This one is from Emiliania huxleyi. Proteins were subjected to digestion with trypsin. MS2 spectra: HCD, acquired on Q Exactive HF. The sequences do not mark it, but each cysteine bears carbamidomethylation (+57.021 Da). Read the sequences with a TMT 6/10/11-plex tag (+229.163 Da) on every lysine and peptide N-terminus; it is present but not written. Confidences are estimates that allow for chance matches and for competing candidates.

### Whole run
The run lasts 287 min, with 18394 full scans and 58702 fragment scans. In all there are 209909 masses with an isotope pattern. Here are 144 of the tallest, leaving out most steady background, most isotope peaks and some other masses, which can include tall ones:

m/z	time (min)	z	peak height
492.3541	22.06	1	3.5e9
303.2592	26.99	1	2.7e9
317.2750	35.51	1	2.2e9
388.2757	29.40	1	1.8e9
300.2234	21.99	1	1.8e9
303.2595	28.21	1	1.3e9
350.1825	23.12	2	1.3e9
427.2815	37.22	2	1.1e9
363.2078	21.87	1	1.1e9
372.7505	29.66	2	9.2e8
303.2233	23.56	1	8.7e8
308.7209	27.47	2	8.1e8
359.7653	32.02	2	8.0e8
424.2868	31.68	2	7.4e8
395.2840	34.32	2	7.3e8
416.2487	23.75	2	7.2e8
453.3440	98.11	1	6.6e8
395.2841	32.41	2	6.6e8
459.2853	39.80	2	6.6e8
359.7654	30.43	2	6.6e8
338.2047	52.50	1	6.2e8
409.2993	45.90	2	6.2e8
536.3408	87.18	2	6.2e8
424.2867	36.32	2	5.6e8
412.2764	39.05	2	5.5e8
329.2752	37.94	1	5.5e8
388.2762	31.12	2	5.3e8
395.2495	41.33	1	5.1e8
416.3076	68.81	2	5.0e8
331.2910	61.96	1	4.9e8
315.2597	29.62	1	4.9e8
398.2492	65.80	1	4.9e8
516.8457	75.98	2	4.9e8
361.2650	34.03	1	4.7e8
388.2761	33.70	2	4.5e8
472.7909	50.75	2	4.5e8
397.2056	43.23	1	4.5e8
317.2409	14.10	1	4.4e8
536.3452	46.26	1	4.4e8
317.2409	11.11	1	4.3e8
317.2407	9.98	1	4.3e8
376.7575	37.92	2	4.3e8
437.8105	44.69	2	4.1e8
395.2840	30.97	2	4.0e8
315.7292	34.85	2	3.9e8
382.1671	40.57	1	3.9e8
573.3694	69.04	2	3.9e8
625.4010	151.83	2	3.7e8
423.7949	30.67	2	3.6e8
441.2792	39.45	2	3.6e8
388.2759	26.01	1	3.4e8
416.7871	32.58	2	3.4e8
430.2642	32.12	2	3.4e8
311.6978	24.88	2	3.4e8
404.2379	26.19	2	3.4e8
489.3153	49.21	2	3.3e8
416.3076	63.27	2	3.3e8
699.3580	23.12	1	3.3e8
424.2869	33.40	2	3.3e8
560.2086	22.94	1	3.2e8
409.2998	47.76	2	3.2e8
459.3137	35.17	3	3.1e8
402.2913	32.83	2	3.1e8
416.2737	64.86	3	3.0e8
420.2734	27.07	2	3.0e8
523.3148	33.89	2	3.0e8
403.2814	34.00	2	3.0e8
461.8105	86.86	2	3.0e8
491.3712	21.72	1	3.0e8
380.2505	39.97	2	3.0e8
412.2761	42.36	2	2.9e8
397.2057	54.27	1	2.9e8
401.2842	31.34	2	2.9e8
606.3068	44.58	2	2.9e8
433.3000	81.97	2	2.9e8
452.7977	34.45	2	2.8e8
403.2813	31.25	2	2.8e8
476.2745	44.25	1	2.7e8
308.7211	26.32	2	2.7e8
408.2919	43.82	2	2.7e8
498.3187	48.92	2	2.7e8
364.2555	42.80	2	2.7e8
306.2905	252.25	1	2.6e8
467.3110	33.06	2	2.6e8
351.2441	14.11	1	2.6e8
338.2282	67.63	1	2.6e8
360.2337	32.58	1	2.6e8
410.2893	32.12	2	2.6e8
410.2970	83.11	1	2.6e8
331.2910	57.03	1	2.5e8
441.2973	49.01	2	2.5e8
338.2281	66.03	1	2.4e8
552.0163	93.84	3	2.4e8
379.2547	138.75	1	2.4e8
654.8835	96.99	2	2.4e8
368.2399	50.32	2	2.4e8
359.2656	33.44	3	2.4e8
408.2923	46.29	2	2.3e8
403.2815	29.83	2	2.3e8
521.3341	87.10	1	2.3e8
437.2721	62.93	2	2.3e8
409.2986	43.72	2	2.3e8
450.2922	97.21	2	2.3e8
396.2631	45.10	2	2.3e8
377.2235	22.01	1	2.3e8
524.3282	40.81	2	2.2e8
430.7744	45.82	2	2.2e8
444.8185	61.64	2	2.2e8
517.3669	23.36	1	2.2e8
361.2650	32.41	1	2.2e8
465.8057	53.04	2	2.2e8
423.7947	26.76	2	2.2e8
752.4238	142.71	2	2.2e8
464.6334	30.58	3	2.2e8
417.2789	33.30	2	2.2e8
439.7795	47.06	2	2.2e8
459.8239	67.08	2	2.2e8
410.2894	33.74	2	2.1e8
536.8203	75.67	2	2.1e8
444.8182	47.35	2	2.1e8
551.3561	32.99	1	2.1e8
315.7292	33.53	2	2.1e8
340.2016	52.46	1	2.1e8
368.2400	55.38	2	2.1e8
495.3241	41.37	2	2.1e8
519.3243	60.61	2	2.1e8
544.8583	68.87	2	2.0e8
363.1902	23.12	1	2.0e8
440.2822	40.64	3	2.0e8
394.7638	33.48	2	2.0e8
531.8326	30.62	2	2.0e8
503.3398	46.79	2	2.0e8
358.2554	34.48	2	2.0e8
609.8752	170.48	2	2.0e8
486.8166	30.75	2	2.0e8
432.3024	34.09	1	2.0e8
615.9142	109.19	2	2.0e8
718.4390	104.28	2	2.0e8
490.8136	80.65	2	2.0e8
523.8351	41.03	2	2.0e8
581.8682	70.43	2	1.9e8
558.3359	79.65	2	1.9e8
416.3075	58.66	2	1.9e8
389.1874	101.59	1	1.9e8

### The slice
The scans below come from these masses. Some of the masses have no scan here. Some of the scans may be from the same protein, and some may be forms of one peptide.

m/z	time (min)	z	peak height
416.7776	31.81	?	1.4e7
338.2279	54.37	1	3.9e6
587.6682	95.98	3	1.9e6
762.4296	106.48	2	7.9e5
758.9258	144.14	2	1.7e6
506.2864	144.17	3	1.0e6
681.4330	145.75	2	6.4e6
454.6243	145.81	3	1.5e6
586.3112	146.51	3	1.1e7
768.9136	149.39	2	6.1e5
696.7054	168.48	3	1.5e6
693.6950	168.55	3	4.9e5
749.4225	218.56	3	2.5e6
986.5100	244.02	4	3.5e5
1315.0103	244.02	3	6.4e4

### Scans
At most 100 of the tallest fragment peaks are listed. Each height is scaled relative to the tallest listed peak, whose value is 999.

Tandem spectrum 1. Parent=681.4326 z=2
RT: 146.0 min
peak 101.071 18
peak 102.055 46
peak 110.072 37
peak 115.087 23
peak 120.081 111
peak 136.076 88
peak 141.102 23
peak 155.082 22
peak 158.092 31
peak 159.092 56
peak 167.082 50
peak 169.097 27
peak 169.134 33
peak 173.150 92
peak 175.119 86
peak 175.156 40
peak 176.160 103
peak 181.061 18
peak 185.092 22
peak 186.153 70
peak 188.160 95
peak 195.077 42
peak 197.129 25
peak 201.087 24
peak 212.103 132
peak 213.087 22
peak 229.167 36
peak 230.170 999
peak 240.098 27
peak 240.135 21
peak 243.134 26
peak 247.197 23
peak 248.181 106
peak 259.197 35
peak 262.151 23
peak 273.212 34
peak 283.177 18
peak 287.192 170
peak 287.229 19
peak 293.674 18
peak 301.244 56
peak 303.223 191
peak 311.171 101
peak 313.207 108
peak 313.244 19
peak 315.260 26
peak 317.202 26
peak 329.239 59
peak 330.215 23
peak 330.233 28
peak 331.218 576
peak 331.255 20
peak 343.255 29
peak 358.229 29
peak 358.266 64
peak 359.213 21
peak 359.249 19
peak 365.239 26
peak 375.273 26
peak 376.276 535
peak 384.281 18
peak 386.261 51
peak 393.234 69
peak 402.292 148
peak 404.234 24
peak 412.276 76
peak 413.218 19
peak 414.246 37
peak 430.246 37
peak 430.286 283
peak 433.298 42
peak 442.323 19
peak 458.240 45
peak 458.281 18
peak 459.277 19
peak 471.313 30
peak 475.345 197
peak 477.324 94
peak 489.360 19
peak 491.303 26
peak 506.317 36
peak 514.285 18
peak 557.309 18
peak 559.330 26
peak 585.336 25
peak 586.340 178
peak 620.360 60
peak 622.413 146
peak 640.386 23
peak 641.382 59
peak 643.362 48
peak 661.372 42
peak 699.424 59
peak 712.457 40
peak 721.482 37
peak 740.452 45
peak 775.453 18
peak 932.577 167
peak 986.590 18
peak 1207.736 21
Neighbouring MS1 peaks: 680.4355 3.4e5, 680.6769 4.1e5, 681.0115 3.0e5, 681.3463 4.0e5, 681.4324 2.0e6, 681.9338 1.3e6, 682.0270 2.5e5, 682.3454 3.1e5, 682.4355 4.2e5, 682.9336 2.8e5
Hits:
1) TVPNVFVK (confidence 99%)
Fragment ions:
120.081 immonium F
230.170 tag ion
303.223 a(1)
311.171 int VPN
331.218 b(1)
358.266 y(1)-H2O
359.249 y(1)-NH3
376.276 y(1)
402.292 a(2)
412.276 b(2)-H2O
430.286 b(2)
458.240 int PNVF
458.281 y(6)-NH3^2
475.345 y(2)
557.309 int PNVFV
622.413 y(3)
641.382 b(4)
712.457 a(5)
721.482 y(4)
740.452 b(5)
932.577 y(6)
986.590 b(7)
Another precursor seems to contribute: GALDLEQAAEAETTPAAR, charge 3, m/z 681.69; its peaks: y(1) 175.119, b(2) 358.229, y(4) 414.246, b(3) 471.313, b(4) 586.340, b(5) 699.424

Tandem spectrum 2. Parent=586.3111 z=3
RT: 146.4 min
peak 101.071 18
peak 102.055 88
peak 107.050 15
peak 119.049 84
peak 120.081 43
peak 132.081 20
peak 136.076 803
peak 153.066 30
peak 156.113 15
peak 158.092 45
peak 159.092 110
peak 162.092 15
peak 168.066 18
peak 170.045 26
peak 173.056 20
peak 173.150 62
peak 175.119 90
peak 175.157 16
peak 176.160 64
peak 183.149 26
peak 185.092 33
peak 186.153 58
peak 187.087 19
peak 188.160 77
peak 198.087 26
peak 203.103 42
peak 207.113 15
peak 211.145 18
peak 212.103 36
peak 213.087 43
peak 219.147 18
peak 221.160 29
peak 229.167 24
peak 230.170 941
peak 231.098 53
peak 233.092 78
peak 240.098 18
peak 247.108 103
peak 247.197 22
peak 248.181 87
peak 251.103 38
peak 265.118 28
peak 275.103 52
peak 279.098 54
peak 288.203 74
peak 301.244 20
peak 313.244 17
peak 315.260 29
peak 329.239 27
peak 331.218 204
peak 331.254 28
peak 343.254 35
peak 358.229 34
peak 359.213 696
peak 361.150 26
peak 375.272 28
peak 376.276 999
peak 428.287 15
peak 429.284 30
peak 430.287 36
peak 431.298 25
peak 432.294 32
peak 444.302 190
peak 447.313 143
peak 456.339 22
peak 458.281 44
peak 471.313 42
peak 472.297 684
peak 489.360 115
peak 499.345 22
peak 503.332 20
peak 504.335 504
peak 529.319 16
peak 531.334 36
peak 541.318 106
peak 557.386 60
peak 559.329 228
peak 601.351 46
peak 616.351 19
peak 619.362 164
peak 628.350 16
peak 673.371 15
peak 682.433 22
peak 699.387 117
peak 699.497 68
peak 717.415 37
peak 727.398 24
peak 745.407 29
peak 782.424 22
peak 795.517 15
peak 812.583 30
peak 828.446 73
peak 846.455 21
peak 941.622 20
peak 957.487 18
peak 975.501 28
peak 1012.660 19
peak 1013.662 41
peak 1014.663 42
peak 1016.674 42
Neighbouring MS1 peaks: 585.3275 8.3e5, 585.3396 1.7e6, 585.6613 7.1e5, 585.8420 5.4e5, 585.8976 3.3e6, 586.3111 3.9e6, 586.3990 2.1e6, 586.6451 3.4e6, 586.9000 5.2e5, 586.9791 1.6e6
Hits: not identified

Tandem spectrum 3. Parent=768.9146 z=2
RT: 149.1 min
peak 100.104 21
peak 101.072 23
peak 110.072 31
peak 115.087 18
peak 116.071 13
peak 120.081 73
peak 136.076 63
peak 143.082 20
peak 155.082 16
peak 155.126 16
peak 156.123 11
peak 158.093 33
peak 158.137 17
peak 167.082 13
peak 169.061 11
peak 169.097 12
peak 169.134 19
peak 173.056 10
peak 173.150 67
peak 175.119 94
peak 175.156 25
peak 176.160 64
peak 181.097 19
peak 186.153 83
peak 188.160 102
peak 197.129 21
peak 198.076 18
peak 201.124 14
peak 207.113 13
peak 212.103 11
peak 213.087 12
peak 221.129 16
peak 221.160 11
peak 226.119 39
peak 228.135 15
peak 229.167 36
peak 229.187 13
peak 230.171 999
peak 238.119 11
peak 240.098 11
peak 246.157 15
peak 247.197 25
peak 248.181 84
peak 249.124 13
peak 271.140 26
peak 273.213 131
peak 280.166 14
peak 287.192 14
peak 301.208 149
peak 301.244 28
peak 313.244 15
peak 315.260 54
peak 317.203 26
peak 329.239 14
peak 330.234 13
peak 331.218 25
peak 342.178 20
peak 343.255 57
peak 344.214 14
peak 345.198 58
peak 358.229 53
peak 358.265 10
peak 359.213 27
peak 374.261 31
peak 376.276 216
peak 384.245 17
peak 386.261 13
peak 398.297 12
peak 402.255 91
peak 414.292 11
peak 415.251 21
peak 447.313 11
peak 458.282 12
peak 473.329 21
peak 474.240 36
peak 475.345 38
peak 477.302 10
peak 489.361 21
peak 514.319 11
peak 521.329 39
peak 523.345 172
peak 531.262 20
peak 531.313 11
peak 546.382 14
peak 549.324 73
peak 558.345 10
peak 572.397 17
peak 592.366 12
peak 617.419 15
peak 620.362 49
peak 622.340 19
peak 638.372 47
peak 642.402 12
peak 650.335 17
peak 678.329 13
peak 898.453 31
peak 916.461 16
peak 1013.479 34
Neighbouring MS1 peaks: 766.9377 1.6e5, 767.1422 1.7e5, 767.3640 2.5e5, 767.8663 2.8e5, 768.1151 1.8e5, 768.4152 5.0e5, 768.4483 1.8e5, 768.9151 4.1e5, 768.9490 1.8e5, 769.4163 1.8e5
Hits:
1) ATFAYDDFK with an M+1 precursor (confidence 99%)
Fragment ions:
120.081 immonium F
136.076 immonium Y
230.171 tag ion
273.213 a(1)
301.208 b(1)
358.265 y(1)-H2O
374.261 a(2)
376.276 y(1)
384.245 b(2)-H2O
402.255 b(2)
521.329 a(3)
523.345 y(2)
531.313 b(3)-H2O
549.324 b(3)
592.366 a(4)
620.362 b(4)
638.372 y(3)
898.453 b(6)
916.461 y(5)
1013.479 b(7)

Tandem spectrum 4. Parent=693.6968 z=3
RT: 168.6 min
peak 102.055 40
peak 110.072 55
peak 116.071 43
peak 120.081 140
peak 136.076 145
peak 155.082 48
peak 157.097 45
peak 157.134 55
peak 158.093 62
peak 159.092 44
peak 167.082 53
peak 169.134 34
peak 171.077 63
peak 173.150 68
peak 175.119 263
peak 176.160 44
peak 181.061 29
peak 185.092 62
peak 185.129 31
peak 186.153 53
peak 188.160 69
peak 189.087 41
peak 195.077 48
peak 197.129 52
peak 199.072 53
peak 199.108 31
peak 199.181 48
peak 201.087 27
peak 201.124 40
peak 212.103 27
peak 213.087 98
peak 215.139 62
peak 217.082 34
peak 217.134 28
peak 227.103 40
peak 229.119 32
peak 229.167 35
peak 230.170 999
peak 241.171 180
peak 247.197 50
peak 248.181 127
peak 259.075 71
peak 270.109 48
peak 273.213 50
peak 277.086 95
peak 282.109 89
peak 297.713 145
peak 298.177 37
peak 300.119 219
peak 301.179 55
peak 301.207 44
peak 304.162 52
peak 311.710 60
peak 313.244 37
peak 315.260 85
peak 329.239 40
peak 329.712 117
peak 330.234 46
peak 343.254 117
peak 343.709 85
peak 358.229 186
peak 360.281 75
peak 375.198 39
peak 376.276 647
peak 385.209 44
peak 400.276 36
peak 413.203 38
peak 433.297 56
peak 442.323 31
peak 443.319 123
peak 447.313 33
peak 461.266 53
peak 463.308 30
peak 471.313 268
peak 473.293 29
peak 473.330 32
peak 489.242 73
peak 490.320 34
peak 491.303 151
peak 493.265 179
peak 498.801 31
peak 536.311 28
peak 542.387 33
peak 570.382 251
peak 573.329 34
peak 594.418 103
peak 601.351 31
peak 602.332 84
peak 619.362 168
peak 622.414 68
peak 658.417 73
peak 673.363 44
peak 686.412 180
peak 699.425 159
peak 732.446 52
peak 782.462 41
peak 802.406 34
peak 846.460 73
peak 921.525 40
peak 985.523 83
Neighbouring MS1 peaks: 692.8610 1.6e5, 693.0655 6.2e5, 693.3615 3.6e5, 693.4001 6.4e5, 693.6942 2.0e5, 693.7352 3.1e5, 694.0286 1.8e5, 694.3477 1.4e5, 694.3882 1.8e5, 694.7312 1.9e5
Hits:
1) QLVEM[+15.9949]LTSEEALNAER with an M+1 precursor (confidence 99%)
Fragment ions:
102.055 immonium E
158.093 y(1)-NH3
175.119 y(1)
230.170 tag ion
304.162 y(2)
330.234 a(1)
358.229 b(1)
375.198 y(3)
443.319 a(2)
471.313 b(2)
489.242 y(4)
542.387 a(3)
570.382 b(3)
602.332 y(5)
673.363 y(6)
699.425 b(4)
782.462 b(5)-CH4SO
802.406 y(7)
846.460 b(5)

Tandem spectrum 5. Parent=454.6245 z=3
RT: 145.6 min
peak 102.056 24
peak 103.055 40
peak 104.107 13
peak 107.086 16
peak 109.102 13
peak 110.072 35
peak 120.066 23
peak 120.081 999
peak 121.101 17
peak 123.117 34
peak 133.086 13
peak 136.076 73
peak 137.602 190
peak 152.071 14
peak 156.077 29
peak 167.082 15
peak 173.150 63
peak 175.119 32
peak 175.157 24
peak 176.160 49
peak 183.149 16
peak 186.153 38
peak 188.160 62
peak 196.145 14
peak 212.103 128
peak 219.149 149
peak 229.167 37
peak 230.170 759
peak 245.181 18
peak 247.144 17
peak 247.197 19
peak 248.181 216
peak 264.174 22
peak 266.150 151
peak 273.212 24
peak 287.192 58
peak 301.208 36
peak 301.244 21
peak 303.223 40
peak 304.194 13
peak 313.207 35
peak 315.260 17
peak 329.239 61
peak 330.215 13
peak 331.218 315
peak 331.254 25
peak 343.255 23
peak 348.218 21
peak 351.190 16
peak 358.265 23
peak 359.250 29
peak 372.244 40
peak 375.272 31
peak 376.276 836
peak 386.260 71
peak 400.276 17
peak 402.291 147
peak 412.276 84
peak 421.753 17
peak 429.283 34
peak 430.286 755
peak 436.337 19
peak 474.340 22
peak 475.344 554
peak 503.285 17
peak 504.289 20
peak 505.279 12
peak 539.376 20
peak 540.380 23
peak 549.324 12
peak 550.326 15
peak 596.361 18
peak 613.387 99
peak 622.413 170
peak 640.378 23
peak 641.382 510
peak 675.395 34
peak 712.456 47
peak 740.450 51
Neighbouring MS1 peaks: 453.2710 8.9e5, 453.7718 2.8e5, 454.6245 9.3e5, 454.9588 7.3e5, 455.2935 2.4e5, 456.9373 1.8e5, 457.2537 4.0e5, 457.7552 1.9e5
The same neutral mass as scan 1, at another charge and at about the same time. Recurring here: that scan's b(1), b(2), b(4), b(5), y(1), y(2) and y(3).
Hits:
1) TVPNVFVK (confidence 99%)
Fragment ions:
120.081 immonium F
212.103 int PN
219.149 int VF-CO
230.170 tag ion
247.144 int VF
303.223 a(1)
331.218 b(1)
358.265 y(1)-H2O
359.250 y(1)-NH3
376.276 y(1)
402.291 a(2)
412.276 b(2)-H2O
430.286 b(2)
475.344 y(2)
613.387 a(4)
622.413 y(3)
641.382 b(4)
712.456 a(5)
740.450 b(5)

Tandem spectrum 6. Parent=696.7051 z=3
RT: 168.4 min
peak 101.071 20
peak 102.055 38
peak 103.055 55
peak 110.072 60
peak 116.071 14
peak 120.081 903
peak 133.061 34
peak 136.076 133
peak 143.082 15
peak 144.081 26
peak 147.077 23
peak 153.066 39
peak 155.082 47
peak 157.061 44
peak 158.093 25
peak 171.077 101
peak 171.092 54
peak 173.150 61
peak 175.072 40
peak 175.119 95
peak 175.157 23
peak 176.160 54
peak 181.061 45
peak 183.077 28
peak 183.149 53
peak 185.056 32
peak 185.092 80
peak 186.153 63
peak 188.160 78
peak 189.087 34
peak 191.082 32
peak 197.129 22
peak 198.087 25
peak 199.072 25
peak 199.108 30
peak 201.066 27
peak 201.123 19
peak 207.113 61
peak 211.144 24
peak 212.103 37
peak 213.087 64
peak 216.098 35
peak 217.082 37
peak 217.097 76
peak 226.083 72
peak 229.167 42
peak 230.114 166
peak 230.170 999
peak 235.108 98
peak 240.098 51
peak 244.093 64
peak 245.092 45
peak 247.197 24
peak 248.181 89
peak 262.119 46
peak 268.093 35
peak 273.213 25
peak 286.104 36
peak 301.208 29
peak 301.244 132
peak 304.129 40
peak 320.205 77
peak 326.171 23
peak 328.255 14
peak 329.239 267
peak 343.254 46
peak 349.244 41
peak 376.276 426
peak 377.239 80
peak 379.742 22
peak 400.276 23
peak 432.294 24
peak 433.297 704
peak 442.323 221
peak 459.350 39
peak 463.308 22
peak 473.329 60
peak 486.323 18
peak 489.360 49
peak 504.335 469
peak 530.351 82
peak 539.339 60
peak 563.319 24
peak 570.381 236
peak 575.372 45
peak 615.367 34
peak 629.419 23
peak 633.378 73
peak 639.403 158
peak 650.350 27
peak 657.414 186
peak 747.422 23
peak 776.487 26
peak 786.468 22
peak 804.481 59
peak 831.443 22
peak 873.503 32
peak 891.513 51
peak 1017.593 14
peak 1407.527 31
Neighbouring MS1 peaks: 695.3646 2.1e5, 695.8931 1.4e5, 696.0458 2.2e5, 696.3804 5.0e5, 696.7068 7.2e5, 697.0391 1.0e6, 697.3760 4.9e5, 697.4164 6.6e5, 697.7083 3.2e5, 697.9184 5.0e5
Hits:
1) VLQSFSSTDFNEAGK (confidence 99%)
Fragment ions:
101.071 immonium Q
102.055 immonium E
120.081 immonium F
147.077 int SS-CO
157.061 int SS-H2O
171.077 int ST-H2O
175.072 int SS
189.087 int ST
198.087 int QS-H2O
199.072 int TD-H2O
207.113 int SF-CO
216.098 int QS
217.082 int TD
217.097 int SF-H2O
226.083 int NE-H2O
230.170 tag ion
235.108 int SF
244.093 int NE
262.119 int FN
301.244 a(1)
329.239 b(1)
376.276 y(1)
433.297 y(2)
442.323 b(2)
486.323 y(3)-H2O
504.335 y(3)
570.381 b(3)
615.367 y(4)-H2O
629.419 a(4)
633.378 y(4)
639.403 b(4)-H2O
657.414 b(4)
747.422 y(5)
776.487 a(5)
786.468 b(5)-H2O
804.481 b(5)
873.503 b(6)-H2O
891.513 b(6)

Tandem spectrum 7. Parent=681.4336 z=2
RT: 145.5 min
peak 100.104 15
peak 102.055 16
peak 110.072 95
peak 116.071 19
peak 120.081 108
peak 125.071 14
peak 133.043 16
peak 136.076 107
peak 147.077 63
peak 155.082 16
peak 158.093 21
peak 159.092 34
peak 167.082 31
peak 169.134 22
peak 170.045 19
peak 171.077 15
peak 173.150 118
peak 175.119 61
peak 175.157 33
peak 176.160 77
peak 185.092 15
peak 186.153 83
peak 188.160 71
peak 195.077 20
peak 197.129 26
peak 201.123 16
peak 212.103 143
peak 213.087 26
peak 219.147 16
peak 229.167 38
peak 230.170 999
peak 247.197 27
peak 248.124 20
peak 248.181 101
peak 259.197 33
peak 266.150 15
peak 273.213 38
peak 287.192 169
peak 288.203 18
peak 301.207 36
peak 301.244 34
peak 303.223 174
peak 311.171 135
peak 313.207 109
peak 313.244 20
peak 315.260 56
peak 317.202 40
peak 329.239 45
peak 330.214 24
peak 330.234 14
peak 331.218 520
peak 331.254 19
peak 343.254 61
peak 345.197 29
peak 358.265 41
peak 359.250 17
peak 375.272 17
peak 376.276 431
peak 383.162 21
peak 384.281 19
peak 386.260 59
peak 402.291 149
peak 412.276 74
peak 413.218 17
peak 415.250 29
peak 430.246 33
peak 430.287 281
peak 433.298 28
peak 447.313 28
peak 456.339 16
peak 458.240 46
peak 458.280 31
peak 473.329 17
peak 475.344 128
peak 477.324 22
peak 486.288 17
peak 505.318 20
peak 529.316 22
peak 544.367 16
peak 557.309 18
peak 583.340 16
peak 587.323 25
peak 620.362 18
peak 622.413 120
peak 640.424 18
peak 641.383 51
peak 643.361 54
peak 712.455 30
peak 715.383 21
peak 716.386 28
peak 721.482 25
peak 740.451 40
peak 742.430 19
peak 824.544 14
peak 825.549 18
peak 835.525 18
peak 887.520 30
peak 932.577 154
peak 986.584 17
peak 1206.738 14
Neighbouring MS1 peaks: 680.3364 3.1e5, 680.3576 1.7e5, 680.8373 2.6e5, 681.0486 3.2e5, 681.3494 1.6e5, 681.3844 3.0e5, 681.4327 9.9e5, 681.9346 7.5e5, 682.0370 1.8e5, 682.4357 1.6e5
The same neutral mass as scan 5, in a different charge state and at about the same time. The peaks in common include scan 5's b(1), b(2), b(4), b(5), y(1), y(2) and y(3).
Hits:
1) TVPNVFVK (confidence 99%)
Fragment ions:
120.081 immonium F
230.170 tag ion
303.223 a(1)
311.171 int VPN
331.218 b(1)
358.265 y(1)-H2O
359.250 y(1)-NH3
376.276 y(1)
402.291 a(2)
412.276 b(2)-H2O
430.287 b(2)
458.240 int PNVF
458.280 y(6)-NH3^2
475.344 y(2)
557.309 int PNVFV
622.413 y(3)
641.383 b(4)
712.455 a(5)
721.482 y(4)
740.451 b(5)
835.525 y(5)
887.520 b(6)
932.577 y(6)
986.584 b(7)

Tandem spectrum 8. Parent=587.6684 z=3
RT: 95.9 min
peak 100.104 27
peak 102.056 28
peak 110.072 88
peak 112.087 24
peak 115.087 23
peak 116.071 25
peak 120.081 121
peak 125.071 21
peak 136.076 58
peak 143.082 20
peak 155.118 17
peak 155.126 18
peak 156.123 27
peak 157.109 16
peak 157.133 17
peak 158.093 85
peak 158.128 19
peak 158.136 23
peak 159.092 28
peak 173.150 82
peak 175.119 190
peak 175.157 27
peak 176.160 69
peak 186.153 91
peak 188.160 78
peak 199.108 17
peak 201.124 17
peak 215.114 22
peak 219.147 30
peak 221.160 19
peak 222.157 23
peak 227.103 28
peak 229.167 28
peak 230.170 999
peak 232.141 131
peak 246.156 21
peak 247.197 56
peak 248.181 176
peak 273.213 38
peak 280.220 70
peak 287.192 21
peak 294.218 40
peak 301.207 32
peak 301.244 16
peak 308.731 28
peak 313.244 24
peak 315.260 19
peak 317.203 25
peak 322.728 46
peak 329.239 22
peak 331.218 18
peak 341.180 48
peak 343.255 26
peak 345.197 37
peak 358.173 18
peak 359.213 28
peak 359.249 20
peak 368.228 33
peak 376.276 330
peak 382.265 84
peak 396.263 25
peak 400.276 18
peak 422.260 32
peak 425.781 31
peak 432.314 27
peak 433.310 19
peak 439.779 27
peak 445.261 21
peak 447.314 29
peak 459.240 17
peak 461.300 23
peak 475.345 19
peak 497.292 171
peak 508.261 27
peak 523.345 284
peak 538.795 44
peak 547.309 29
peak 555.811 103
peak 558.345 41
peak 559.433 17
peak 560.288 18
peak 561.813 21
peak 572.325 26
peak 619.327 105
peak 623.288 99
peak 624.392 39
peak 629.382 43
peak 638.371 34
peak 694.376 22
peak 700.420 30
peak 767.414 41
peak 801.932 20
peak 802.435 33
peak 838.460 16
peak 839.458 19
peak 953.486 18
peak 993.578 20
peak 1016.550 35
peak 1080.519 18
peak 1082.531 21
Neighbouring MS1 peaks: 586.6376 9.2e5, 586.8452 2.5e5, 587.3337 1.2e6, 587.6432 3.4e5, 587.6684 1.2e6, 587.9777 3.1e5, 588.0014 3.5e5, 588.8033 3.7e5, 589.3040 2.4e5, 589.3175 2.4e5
Hits:
1) KGFSDEDFK with an M+1 precursor (confidence 99%)
Fragment ions:
102.056 immonium E
120.081 immonium F
230.170 tag ion
294.218 b(1)^2
322.728 b(2)^2
359.249 y(1)-NH3
376.276 y(1)
396.263 b(3)^2
439.779 b(4)^2
497.292 b(5)^2
523.345 y(2)
559.433 a(1)
561.813 b(6)^2
619.327 b(7)^2
638.371 y(3)
767.414 y(4)
993.578 b(5)

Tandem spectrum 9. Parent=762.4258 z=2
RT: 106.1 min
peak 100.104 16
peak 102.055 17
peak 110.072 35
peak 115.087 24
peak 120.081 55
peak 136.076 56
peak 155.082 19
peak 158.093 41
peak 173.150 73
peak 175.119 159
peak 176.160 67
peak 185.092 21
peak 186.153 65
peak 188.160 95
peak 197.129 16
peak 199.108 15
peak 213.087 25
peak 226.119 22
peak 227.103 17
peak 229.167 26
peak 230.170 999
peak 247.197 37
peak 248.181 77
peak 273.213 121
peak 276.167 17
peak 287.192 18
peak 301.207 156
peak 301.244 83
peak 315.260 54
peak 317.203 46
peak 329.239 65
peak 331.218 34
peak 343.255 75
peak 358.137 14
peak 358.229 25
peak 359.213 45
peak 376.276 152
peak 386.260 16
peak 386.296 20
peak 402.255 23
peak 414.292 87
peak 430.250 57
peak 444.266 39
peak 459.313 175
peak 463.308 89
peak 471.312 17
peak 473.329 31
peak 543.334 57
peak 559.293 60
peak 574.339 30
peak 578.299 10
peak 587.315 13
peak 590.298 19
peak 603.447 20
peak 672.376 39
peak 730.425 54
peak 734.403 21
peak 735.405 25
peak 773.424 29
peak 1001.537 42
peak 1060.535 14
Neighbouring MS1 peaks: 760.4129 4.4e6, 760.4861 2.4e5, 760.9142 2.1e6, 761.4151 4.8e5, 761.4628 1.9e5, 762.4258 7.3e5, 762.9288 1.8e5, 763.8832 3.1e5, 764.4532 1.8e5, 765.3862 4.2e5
Hits:
1) ALEETIDM[+15.9949]K (confidence 99%)
Fragment ions:
102.055 immonium E
230.170 tag ion
273.213 a(1)
301.207 b(1)
376.276 y(1)
386.296 a(2)
414.292 b(2)
459.313 y(2)-CH4SO
543.334 b(3)
574.339 y(3)-CH4SO
672.376 b(4)
730.425 parent-CH4SO^2
734.403 y(4)-NH3
773.424 b(5)
1001.537 b(7)

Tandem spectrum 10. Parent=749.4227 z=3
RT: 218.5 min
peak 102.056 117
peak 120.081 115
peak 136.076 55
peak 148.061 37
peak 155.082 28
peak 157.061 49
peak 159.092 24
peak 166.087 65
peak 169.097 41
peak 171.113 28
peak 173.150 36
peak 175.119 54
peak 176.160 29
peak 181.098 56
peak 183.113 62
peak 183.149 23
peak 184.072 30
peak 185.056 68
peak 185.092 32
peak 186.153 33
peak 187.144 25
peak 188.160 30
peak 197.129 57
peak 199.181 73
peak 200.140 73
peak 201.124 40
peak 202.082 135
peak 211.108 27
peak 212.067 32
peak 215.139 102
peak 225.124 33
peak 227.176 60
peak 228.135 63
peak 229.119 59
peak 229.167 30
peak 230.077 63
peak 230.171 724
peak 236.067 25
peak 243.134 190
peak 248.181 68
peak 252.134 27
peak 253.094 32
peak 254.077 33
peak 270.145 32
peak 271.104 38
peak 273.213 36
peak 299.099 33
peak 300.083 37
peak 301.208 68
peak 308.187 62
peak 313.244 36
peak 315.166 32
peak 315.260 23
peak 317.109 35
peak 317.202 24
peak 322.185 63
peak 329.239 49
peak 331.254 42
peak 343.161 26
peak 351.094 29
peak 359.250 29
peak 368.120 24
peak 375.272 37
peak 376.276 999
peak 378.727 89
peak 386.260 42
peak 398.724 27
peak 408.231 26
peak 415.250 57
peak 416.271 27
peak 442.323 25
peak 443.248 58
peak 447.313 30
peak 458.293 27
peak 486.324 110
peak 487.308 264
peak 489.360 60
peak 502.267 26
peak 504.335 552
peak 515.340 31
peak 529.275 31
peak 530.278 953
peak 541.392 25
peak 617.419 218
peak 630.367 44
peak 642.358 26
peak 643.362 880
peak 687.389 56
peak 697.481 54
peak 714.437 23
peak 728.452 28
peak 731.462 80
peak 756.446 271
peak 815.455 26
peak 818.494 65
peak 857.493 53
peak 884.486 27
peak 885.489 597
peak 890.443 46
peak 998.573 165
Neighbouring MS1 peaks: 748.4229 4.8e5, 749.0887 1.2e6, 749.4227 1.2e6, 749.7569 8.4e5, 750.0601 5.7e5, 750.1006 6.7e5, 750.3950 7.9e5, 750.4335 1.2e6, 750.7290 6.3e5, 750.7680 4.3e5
Hits:
1) ANDIIELLDNSSNLQK with an M+1 precursor (confidence 99%)
Fragment ions:
102.056 immonium E
184.072 int NS-H2O
199.181 int II-CO
200.140 int NL-CO
201.124 int DI-CO
202.082 int NS
215.139 int IE-CO
225.124 int IE-H2O
227.176 int II
228.135 int NL
229.119 int DI
230.077 int ND
230.171 tag ion
243.134 int IE
273.213 a(1)
299.099 int DNS-H2O
301.208 b(1)
315.166 int SNL
317.109 int DNS
343.161 int NDI
359.250 y(1)-NH3
376.276 y(1)
415.250 b(2)
486.324 y(2)-H2O
487.308 y(2)-NH3
504.335 y(2)
530.278 b(3)
617.419 y(3)
643.362 b(4)
714.437 y(4)-NH3
728.452 a(5)
731.462 y(4)
756.446 b(5)
818.494 y(5)
857.493 a(6)
885.489 b(6)
998.573 b(7)

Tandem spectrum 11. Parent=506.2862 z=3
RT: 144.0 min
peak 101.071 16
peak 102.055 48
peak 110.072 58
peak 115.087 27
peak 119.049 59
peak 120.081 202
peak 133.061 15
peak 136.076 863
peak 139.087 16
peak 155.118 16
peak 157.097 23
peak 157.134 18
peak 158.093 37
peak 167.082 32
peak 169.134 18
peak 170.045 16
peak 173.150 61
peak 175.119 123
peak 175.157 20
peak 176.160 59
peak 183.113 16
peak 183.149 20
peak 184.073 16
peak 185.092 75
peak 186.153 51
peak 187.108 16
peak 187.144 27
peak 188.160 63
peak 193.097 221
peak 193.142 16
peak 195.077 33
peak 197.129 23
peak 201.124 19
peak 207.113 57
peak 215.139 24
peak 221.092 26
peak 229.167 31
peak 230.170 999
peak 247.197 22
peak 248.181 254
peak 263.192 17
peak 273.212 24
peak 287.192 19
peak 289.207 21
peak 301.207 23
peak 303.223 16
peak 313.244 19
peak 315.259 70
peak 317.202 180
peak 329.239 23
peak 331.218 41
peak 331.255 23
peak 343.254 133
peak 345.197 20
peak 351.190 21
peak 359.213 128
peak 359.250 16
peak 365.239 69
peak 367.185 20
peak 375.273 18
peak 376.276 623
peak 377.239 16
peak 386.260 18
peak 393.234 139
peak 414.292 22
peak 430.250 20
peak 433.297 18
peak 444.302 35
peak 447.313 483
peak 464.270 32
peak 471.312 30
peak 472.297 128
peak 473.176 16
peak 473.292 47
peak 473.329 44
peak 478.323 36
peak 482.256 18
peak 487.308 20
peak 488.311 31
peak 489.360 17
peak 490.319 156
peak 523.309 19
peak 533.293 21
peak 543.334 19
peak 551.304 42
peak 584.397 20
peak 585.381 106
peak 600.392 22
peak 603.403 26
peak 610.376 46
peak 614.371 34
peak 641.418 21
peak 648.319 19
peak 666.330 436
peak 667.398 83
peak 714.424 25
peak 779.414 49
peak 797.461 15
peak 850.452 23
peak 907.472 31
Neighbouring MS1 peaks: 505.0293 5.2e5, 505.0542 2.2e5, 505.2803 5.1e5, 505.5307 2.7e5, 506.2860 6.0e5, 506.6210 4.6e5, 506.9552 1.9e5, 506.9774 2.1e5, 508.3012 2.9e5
Hits:
1) SFSDIAGYAK (confidence 99%)
Fragment ions:
120.081 immonium F
136.076 immonium Y
193.097 int GY-CO
221.092 int GY
230.170 tag ion
289.207 a(1)
317.202 b(1)
359.250 y(1)-NH3
376.276 y(1)
447.313 y(2)
464.270 b(2)
523.309 a(3)
533.293 b(3)-H2O
551.304 b(3)
610.376 y(3)
648.319 b(4)-H2O
666.330 b(4)
667.398 y(4)
779.414 b(5)
850.452 b(6)
907.472 b(7)

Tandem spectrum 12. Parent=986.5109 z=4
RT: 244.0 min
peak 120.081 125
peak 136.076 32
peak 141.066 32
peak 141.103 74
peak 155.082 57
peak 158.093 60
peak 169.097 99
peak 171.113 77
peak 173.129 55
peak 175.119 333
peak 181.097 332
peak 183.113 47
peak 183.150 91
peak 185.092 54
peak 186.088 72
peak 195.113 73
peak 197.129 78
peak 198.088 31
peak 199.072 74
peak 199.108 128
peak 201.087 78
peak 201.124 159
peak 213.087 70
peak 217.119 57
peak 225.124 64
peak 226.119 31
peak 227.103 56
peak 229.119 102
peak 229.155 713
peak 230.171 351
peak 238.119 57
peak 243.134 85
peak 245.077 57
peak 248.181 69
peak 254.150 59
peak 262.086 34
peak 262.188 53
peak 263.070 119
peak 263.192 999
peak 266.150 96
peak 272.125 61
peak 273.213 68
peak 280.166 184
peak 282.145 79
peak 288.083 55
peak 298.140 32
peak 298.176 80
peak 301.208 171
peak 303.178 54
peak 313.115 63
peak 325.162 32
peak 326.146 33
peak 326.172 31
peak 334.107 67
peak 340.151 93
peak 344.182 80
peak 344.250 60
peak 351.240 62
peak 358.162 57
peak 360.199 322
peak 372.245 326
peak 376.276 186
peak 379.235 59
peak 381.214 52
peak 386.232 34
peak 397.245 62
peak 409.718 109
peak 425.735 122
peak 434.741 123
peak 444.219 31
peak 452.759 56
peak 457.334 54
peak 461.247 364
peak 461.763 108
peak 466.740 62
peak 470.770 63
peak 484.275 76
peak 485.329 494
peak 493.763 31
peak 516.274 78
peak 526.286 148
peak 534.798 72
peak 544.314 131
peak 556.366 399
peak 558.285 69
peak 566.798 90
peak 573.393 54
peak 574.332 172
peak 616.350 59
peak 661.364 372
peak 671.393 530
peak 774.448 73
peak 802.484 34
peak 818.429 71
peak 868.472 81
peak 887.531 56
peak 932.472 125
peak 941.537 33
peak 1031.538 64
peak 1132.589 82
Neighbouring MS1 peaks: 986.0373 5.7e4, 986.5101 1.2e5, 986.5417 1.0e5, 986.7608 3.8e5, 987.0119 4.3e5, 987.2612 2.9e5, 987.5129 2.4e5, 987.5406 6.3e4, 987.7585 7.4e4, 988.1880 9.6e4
Hits:
1) AALADM[+15.9949]NVTPTVVELDELDDGAEIQAELLSLTGQR (confidence 99%)
Fragment ions:
158.093 y(1)-NH3
175.119 y(1)
230.171 tag ion
273.213 a(1)
280.166 int VTP-H2O
288.083 int DDG
298.176 int VTP
301.208 b(1)
303.178 y(2)
334.107 int ADM[+15.9949]
340.151 int ELD-H2O
344.250 a(2)
358.162 int ELD
360.199 y(3)
372.245 b(2)
397.245 int PTVV
444.219 y(4)-NH3
457.334 a(3)
461.247 y(4)
485.329 b(3)
526.286 int PTVVE
544.314 y(10)^2
556.366 b(4)
574.332 y(5)
661.364 y(6)
671.393 b(5)
774.448 y(7)
818.429 b(6)
868.472 b(7)-CH4SO
887.531 y(8)
932.472 b(7)
1031.538 b(8)
1132.589 b(9)

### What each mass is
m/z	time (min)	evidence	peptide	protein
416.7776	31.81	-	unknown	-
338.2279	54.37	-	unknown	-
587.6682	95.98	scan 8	KGFSDEDFK with an M+1 precursor	EpsinR (R1ED50)
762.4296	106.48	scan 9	ALEETIDM[+15.9949]K	EpsinR (R1ED50)
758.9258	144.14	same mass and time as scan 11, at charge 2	SFSDIAGYAK	EpsinR (R1ED50)
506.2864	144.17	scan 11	SFSDIAGYAK	EpsinR (R1ED50)
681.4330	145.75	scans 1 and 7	TVPNVFVK	Glutaredoxin domain-containing protein (R1F3Q3)
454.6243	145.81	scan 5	TVPNVFVK	Glutaredoxin domain-containing protein (R1F3Q3)
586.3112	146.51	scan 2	unknown	-
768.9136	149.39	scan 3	ATFAYDDFK with an M+1 precursor	EpsinR (R1ED50)
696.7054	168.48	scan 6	VLQSFSSTDFNEAGK	EpsinR (R1ED50)
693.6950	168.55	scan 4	QLVEM[+15.9949]LTSEEALNAER with an M+1 precursor	EpsinR (R1ED50)
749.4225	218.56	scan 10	ANDIIELLDNSSNLQK with an M+1 precursor	EpsinR (R1ED50)
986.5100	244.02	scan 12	AALADM[+15.9949]NVTPTVVELDELDDGAEIQAELLSLTGQR	Glutaredoxin domain-containing protein (R1F3Q3)
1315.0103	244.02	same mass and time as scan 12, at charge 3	AALADM[+15.9949]NVTPTVVELDELDDGAEIQAELLSLTGQR	Glutaredoxin domain-containing protein (R1F3Q3)

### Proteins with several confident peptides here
- Scans 1, 5, 7 and 12: 2 peptides of Glutaredoxin domain-containing protein (EMIHUDRAFT_60433, R1F3Q3). These scans cover residues 35-77 of its 100 residues.
- Scans 3, 4, 6, 8, 9, 10 and 11: 7 peptides of EpsinR (EMIHUDRAFT_436167, R1ED50). These scans cover residues 8-17, 58-66, 141-156, 201-209, 333-341, 346-360 and 365-380 of its 434 residues.